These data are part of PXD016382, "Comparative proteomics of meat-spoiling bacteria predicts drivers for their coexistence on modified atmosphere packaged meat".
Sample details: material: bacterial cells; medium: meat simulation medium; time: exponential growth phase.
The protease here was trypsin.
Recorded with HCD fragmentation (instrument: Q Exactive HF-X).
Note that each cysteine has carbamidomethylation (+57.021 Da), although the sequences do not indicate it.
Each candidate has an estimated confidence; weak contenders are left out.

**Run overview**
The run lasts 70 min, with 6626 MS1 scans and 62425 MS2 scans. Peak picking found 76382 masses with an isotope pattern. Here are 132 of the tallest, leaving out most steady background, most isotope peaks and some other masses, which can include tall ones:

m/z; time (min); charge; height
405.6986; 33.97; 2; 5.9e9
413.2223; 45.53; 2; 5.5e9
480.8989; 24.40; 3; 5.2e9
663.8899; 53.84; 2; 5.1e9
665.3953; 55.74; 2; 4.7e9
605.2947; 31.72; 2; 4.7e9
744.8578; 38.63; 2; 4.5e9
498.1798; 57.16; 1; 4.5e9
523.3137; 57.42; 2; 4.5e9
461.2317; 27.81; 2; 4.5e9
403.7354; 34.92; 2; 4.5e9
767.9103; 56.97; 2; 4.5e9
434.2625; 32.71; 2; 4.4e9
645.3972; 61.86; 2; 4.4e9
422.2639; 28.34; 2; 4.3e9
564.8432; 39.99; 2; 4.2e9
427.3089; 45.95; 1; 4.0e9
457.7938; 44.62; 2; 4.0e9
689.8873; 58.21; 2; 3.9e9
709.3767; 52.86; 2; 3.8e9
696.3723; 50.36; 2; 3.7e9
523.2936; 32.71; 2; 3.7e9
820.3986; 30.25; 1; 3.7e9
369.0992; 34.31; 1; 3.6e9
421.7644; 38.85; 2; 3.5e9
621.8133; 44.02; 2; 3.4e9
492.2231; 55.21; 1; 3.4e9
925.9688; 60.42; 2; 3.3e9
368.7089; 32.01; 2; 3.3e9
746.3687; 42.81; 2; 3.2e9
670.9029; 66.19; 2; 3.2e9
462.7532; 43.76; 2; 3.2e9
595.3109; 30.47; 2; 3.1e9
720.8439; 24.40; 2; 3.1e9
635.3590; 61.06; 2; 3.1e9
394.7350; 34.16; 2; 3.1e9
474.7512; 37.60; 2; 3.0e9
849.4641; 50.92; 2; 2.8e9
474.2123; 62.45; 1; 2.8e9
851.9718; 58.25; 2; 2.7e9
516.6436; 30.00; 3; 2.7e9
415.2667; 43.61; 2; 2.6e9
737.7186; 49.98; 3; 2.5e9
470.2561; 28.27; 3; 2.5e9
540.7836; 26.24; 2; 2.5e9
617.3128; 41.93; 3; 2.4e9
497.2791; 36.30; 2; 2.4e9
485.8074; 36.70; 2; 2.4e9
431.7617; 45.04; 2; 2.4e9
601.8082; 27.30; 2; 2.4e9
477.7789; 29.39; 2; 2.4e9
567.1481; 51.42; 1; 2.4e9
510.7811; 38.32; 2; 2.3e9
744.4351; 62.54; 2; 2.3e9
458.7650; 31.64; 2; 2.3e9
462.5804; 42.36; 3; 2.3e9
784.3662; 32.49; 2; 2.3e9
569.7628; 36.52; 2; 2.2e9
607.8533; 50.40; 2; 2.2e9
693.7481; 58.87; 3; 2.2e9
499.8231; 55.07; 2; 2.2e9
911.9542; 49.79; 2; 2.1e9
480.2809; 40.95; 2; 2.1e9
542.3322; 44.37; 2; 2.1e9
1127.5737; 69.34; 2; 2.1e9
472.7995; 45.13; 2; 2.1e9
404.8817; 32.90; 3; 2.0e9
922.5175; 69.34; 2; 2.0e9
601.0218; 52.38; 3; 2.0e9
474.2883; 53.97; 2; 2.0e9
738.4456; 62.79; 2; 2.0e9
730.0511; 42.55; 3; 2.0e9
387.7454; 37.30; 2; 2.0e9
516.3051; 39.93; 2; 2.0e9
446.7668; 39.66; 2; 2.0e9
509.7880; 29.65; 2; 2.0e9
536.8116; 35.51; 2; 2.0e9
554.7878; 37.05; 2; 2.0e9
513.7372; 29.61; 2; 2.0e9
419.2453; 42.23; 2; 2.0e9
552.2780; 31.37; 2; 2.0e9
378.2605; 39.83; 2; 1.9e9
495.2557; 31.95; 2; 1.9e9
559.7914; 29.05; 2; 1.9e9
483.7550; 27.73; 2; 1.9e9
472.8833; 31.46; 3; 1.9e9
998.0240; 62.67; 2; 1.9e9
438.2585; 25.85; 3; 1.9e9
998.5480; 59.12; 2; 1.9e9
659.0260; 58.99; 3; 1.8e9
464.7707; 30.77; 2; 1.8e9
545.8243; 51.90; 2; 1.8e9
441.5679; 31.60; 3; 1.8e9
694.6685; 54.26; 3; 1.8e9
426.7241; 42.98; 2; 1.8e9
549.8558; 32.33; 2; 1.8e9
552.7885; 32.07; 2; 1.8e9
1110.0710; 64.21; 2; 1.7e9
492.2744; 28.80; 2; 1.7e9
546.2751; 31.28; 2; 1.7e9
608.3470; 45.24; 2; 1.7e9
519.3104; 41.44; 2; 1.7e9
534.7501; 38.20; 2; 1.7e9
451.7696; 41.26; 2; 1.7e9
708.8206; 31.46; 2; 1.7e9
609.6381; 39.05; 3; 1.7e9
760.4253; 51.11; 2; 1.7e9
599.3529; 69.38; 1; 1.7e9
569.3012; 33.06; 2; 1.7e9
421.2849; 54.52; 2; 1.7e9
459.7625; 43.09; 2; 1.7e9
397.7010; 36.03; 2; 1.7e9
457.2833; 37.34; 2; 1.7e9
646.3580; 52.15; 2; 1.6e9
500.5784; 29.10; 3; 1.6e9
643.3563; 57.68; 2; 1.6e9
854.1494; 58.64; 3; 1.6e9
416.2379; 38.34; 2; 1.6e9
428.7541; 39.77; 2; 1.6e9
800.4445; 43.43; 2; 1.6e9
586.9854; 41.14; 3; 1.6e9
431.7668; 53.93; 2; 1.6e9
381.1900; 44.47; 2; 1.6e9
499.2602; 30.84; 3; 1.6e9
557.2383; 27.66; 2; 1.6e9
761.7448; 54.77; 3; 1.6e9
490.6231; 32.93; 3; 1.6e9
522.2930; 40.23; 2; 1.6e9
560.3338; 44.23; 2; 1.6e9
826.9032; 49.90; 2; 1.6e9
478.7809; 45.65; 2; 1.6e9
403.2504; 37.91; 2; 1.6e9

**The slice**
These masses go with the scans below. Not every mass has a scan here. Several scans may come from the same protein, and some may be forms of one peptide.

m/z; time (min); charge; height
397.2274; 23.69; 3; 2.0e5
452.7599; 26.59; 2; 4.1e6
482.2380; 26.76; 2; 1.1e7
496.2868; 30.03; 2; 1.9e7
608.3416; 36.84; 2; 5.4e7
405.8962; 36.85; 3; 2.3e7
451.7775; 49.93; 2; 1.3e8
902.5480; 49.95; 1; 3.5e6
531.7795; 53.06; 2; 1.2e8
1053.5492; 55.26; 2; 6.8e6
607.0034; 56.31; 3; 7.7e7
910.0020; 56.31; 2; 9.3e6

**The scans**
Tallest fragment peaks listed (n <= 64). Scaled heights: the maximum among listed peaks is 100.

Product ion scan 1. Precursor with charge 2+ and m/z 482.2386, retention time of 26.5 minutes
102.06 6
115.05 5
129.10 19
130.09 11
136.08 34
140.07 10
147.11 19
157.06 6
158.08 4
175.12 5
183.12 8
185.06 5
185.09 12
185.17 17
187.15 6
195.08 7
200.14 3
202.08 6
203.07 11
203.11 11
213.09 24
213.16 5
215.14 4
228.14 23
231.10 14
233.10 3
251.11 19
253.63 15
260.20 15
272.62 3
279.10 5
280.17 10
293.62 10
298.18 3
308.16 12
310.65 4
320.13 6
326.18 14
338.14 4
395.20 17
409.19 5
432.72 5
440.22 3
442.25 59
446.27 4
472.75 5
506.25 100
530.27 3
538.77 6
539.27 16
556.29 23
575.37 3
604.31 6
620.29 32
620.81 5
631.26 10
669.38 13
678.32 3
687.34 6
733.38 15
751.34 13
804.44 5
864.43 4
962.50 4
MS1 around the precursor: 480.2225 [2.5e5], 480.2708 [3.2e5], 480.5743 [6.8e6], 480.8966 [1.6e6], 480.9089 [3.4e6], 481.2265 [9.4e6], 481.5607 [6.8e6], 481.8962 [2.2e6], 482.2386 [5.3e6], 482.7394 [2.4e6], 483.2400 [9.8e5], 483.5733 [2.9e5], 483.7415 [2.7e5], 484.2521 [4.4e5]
Fragment assignments: y1 = 175.12, y3 = 409.19, y4 = 506.25, y4^2 = 253.63, y5 = 620.29, y5^2 = 310.65, y6 = 733.38, b2 = 231.10, y4-CH4SO = 442.25, y5-CH4SO = 556.29, b2-H2O = 213.09, b3-H2O = 326.18, b4-H2O = 440.22, a1 = 102.06, a2 = 203.11
Peptide: ETLNPSM(ox)R (confident)
Source protein: DEAD-box ATP-dependent RNA helicase CshB (cshB, A0AAW9K4T5)

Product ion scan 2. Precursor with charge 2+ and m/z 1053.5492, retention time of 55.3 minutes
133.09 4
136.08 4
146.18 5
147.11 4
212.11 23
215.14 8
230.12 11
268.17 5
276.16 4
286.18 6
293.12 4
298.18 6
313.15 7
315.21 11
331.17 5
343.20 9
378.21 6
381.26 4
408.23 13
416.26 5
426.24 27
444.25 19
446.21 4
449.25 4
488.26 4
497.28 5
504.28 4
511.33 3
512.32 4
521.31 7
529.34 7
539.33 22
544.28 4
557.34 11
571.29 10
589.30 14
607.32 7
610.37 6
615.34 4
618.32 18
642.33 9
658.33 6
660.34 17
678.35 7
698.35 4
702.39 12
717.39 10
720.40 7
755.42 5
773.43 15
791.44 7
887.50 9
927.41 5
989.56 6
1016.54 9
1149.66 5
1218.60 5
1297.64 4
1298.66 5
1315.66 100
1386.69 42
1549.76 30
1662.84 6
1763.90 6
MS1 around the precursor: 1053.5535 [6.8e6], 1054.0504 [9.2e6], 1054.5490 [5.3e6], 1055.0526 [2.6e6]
Fragment assignments: y1 = 147.11, y2 = 276.16, y4 = 504.28, y5 = 618.32, y6 = 717.39, y8 = 887.50, y9 = 1016.54, y11 = 1218.60, y12 = 1315.66, y12^2 = 658.33, y13 = 1386.69, y14 = 1549.76, y15 = 1662.84, y16 = 1763.90, b3 = 230.12, b4 = 343.20, b5 = 444.25, b6 = 557.34, b7 = 720.40, b8 = 791.44, y12-H2O = 1297.64, b3-H2O = 212.11, b5-H2O = 426.24, b6-H2O = 539.33, b7-H2O = 702.39, b8-H2O = 773.43, a4 = 315.21, a5 = 416.26, a6 = 529.34, int. IT = 215.14, int. TAI-H2O = 268.17, int. TAI = 286.18, int. TLY = 378.21, int. TLYA = 449.25, imm(Y) = 136.08
Peptide: GTAITLYAPSDEGLVNDIEK (confident)
Source protein: DEAD-box ATP-dependent RNA helicase CshB (cshB, A0AAW9K4T5)

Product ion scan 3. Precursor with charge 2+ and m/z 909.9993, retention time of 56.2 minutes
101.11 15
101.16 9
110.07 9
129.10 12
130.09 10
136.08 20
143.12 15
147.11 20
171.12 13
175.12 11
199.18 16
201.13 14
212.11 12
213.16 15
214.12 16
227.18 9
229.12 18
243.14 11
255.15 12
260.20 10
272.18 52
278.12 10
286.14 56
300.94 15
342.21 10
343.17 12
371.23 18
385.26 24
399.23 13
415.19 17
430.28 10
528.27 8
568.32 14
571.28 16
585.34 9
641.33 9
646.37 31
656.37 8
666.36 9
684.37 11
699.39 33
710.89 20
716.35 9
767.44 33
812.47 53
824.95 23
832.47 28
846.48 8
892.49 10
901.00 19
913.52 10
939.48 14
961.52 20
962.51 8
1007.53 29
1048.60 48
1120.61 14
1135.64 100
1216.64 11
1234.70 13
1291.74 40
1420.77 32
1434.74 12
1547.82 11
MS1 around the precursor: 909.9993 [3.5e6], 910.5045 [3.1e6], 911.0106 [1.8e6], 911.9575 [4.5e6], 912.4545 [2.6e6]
Fragment assignments: y1 = 175.12, y2 = 272.18, y3 = 385.26, y5 = 585.34, y6 = 699.39, y7 = 812.47, y9 = 1048.60, y10 = 1135.64, y10^2 = 568.32, y11 = 1234.70, y12^2 = 646.37, y13 = 1420.77, y13^2 = 710.89, y14^2 = 767.44, y15^2 = 824.95, b2 = 171.12, b3 = 286.14, b4 = 399.23, b5 = 528.27, b7 = 684.37, b10 = 1007.53, b11 = 1120.61, b14 = 1434.74, b15 = 1547.82, y2-NH3 = 255.15, b7-H2O = 666.36, b12-H2O = 1216.64, a2 = 143.12, a4 = 371.23, a7 = 656.37, p-H2O^2 = 901.00, int. ID-CO = 201.13, int. VI = 213.16, int. ID = 229.12, int. IE = 243.14, int. IDI = 342.21, int. DIEG = 415.19, imm(H) = 110.07
Peptide: GIDIEGVSHVINAEIPR (confident)
Source protein: DEAD-box ATP-dependent RNA helicase CshB (cshB, A0AAW9K4T5)

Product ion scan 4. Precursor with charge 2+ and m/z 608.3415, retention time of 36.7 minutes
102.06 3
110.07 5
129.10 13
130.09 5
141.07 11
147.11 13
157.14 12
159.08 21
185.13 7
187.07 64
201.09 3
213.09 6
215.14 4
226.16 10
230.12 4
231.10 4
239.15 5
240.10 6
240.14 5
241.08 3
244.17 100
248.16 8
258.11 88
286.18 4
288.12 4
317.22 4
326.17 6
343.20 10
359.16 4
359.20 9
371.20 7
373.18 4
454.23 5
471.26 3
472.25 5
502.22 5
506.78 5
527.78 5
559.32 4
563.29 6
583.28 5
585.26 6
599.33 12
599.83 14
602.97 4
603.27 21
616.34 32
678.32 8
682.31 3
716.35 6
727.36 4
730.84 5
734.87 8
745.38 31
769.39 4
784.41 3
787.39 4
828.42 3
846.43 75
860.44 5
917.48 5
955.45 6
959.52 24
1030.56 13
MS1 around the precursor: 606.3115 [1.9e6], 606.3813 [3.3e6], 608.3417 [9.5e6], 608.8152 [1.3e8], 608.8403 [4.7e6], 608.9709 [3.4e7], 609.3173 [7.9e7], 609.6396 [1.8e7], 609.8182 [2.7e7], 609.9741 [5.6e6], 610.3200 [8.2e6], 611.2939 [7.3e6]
Fragment assignments: y1 = 147.11, y3 = 317.22, y8 = 860.44, y9 = 959.52, b4 = 471.26, y1-H2O = 129.10, y1-NH3 = 130.09, b2-H2O = 239.15, b2-NH3 = 240.14, b4-NH3 = 454.23, b5-NH3 = 583.28, p-H2O^2 = 599.33, p-NH3^2 = 599.83, imm(E) = 102.06
Peptide: QKVDELADGLK (fairly confident)
Source protein: DEAD-box ATP-dependent RNA helicase CshB (cshB, A0AAW9K4T5)
Likely also present: GEALTEGSIDPK (2+), giving b2 = 187.07, y2 = 244.17, b3 = 258.11, b4 = 371.20, y5 = 559.32, y6 = 616.34, y7 = 745.38, y8 = 846.43, y10 = 1030.56

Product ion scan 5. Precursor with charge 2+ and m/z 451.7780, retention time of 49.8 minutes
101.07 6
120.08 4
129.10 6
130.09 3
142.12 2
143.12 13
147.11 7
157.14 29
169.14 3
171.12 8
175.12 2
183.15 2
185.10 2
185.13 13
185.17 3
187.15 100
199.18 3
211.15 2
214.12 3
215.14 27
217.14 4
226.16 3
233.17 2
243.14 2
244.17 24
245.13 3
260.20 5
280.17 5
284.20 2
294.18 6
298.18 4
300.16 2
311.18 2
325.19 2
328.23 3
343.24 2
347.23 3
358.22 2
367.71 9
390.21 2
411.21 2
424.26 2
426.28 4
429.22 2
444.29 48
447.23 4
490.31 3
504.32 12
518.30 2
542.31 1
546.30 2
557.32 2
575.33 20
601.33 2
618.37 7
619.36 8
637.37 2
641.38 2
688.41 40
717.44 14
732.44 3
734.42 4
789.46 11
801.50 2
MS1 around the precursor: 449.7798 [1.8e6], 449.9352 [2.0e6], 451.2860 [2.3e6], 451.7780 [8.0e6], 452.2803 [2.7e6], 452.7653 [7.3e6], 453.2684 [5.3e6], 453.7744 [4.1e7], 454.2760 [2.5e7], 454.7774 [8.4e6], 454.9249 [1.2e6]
Fragment assignments: y1 = 147.11, y2 = 244.17, y3 = 343.24, y4 = 490.31, y5 = 619.36, y6 = 732.44, y7 = 789.46, b2 = 171.12, b3 = 284.20, y1-H2O = 129.10, y1-NH3 = 130.09, y2-H2O = 226.16, b5-H2O = 542.31, b6-H2O = 641.38, a2 = 143.12, imm(F) = 120.08
Peptide: LGIEFVPK (confident)
Source protein: DEAD-box ATP-dependent RNA helicase CshB (cshB, A0AAW9K4T5)

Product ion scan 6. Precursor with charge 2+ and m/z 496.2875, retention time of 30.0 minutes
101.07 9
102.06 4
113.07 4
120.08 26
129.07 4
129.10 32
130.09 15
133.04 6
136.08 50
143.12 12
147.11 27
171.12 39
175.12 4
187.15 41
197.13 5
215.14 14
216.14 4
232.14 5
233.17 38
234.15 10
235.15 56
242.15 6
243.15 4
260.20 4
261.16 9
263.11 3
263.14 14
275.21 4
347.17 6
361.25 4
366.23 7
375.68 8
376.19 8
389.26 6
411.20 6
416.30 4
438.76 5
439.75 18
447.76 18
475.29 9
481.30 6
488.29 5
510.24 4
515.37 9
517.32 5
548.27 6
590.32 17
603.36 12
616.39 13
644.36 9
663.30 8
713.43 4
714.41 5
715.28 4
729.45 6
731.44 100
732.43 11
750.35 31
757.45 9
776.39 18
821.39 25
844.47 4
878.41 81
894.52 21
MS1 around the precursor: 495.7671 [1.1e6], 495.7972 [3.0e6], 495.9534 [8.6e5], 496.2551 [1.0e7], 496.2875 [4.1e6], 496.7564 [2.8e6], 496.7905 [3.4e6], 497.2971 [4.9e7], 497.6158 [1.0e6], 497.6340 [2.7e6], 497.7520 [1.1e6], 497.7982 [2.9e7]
Fragment assignments: y1 = 147.11, y2 = 275.21, y3 = 389.26, y4 = 517.32, y5 = 616.39, y7^2 = 439.75, b2 = 261.16, b3 = 376.19, y1-H2O = 129.10, y1-NH3 = 130.09, a2 = 233.17, imm(Q) = 101.07, imm(F) = 120.08
Peptide: IFDVQNKK (fairly confident)
Source protein: Zinc ribbon domain-containing protein (RAK27_03200, A0AAW9JM58)

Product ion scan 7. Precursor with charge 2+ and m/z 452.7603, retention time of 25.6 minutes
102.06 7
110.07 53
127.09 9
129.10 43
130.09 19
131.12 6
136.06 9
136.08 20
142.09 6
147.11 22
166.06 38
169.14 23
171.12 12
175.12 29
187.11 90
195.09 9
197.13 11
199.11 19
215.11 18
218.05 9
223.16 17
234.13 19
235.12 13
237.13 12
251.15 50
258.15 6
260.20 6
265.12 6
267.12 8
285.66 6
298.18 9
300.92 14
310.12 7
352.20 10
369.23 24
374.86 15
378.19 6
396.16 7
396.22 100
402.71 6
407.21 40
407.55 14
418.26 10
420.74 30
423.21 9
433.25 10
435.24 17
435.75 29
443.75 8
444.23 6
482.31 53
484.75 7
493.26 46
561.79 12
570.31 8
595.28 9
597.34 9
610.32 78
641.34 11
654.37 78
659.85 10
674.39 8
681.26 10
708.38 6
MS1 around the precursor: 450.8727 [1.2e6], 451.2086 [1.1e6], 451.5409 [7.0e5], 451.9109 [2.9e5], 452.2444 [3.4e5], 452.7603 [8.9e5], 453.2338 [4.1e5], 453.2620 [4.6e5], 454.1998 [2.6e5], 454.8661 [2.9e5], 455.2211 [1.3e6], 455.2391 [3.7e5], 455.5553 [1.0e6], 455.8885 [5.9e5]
Fragment assignments: y1 = 175.12, y3 = 369.23, y4 = 482.31, y5 = 597.34, y6 = 654.37, y7^2 = 396.22, b2 = 251.15, b4 = 423.21, y3-NH3 = 352.20, a2 = 223.16, p-H2O^2 = 443.75, int. HGD = 310.12, imm(H) = 110.07
Peptide: IHGDIPPR (confident)
Source protein: DEAD-box ATP-dependent RNA helicase CshB (cshB, A0AAW9K4T5)

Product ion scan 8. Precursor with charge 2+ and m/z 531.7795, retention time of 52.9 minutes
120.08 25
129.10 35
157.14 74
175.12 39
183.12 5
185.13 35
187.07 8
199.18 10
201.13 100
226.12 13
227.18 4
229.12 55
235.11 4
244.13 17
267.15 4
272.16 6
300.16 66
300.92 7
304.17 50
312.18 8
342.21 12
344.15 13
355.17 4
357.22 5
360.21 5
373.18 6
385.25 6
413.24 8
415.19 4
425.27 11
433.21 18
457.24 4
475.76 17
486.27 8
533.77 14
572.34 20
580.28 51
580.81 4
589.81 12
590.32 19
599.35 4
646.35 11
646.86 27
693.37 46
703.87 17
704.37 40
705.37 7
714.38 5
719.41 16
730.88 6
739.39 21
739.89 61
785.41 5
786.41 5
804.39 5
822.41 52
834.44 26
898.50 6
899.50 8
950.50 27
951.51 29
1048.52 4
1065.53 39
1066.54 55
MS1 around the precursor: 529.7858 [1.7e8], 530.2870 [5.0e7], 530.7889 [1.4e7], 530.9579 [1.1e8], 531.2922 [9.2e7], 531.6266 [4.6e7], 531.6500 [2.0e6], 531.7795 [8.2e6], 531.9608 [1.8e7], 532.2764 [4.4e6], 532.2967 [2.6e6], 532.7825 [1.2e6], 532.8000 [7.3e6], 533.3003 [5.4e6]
Fragment assignments: y1 = 175.12, y2 = 312.18, y3 = 425.27, y4 = 572.34, y5 = 719.41, y5^2 = 360.21, y6 = 834.44, b2 = 229.12, b3 = 344.15, a2 = 201.13, imm(F) = 120.08
Peptide: DLDFFIHR (confident)
Source protein: DEAD-box ATP-dependent RNA helicase CshB (cshB, A0AAW9K4T5)
Likely also present: IADLLDKEIFEER (3+), giving b2 = 185.13, b3 = 300.16, y2 = 304.17, b4 = 413.24, y3 = 433.21, y4 = 580.28, y5 = 693.37, y6 = 822.41, b8 = 898.50, y7 = 950.50, y8 = 1065.53

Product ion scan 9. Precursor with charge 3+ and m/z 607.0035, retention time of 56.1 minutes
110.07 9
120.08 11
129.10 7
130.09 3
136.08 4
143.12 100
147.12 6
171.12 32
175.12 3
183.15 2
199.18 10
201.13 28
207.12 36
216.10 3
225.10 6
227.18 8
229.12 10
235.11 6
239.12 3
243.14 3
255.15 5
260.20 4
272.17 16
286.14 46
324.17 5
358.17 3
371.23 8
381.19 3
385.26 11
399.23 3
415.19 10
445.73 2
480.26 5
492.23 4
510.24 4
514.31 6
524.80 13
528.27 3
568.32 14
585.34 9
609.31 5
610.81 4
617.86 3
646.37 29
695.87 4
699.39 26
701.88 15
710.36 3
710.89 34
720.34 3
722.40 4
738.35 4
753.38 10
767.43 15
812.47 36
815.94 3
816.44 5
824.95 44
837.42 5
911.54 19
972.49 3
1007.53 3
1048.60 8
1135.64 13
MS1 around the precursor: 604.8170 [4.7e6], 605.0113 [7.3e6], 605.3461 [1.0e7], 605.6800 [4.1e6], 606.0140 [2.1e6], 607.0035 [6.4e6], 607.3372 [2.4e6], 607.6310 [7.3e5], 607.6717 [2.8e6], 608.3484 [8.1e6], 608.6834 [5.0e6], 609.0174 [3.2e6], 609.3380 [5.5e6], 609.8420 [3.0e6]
The same neutral mass as scan 3, at another charge and at about the same time. Shared peaks include that scan's y7, y9, y10, y10^2, y12^2, y13^2, y14^2 and y15^2.
Fragment assignments: y1 = 175.12, y2 = 272.17, y3 = 385.26, y5 = 585.34, y6 = 699.39, y7 = 812.47, y8 = 911.54, y9 = 1048.60, y9^2 = 524.80, y10 = 1135.64, y10^2 = 568.32, y11^2 = 617.86, y12^2 = 646.37, y13^2 = 710.89, y14^2 = 767.43, y15^2 = 824.95, b2 = 171.12, b3 = 286.14, b4 = 399.23, b5 = 528.27, b10 = 1007.53, y2-NH3 = 255.15, y13-H2O^2 = 701.88, y15-H2O^2 = 815.94, y15-NH3^2 = 816.44, b9-H2O^2 = 445.73, a2 = 143.12, a4 = 371.23, int. ID-CO = 201.13, int. SH = 225.10, int. ID = 229.12, int. IE = 243.14, int. VSH = 324.17, int. DIE = 358.17, int. GVSH = 381.19, int. DIEG = 415.19, imm(H) = 110.07
Peptide: GIDIEGVSHVINAEIPR (confident)
Source protein: DEAD-box ATP-dependent RNA helicase CshB (cshB, A0AAW9K4T5)

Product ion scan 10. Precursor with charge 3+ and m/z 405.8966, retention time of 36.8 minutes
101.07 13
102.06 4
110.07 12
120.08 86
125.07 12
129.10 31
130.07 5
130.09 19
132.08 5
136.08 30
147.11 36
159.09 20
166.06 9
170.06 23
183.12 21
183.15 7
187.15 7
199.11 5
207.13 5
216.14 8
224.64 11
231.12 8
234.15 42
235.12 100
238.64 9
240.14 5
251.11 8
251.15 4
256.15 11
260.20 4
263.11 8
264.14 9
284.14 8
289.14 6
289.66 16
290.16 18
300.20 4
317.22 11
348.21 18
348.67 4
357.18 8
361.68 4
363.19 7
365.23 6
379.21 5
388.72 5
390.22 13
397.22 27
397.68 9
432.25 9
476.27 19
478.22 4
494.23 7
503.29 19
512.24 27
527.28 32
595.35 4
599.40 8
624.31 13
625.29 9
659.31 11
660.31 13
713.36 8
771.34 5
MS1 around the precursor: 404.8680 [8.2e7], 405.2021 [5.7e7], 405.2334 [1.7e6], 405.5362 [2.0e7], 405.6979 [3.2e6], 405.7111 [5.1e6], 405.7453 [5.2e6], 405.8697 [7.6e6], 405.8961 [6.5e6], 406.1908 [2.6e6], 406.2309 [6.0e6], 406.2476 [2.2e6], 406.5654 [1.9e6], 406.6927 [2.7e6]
Fragment assignments: y1 = 147.11, y2 = 260.20, y3 = 317.22, y4 = 432.25, y5 = 503.29, y1-H2O = 129.10, y1-NH3 = 130.09, y3-NH3 = 300.20, b2-NH3 = 240.14, b2-H2O^2 = 120.08, a1 = 101.07, imm(E) = 102.06
Peptide: QKVDELADGLK (fairly confident)
Source protein: DEAD-box ATP-dependent RNA helicase CshB (cshB, A0AAW9K4T5)

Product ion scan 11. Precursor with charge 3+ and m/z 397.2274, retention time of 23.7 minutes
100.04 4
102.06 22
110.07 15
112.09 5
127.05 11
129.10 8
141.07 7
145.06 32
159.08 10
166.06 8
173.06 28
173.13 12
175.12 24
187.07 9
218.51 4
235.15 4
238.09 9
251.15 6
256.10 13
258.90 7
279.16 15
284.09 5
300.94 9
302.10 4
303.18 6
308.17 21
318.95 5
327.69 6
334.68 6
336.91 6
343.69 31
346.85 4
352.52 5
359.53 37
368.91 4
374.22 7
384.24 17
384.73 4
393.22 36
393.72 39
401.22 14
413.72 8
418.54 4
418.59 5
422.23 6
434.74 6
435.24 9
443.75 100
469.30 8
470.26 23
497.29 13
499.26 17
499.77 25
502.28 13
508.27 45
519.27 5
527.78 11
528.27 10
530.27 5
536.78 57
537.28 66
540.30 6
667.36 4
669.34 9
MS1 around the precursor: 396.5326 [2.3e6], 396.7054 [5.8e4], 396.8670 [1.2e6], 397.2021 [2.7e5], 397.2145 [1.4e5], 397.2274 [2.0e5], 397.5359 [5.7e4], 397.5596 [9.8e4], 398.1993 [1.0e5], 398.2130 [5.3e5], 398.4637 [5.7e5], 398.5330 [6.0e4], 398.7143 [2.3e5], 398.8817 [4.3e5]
Fragment assignments: y1 = 175.12, y4^2 = 279.16, y5^2 = 327.69, y6^2 = 384.24, y8^2 = 470.26, y9^3 = 359.53, b2 = 251.15, b3 = 308.17, b8^2 = 443.75, b9^2 = 508.27, y4-NH3 = 540.30, y9-NH3^2 = 530.27, b8-H2O^2 = 434.74, b8-NH3^2 = 435.24, b9-H2O^2 = 499.26, b9-NH3^2 = 499.77, imm(E) = 102.06, imm(H) = 110.07, imm(R-NH3) = 112.09
Peptide: IHGDIPPRER (fairly confident)
Source protein: DEAD-box ATP-dependent RNA helicase CshB (cshB, A0AAW9K4T5)

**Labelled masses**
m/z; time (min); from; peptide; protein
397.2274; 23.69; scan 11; IHGDIPPRER; cshB
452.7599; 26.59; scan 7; IHGDIPPR; cshB
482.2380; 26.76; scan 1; ETLNPSM(ox)R; cshB
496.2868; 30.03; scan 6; IFDVQNKK; Zinc ribbon domain-containing protein (A0AAW9JM58)
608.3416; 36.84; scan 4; QKVDELADGLK; cshB
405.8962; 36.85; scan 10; QKVDELADGLK; cshB
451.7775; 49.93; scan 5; LGIEFVPK; cshB
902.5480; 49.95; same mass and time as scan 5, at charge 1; LGIEFVPK; cshB
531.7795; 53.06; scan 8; DLDFFIHR; cshB
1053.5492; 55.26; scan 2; GTAITLYAPSDEGLVNDIEK; cshB
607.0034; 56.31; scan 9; GIDIEGVSHVINAEIPR; cshB
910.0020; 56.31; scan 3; GIDIEGVSHVINAEIPR; cshB

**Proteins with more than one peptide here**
- Scans 1, 2, 3, 4, 5, 7, 8, 9, 10 and 11: 8 peptides of DEAD-box ATP-dependent RNA helicase CshB (cshB, A0AAW9K4T5). These scans cover residues 255-265, 274-283, 307-331, 342-369 and 394-401 of its 449 residues.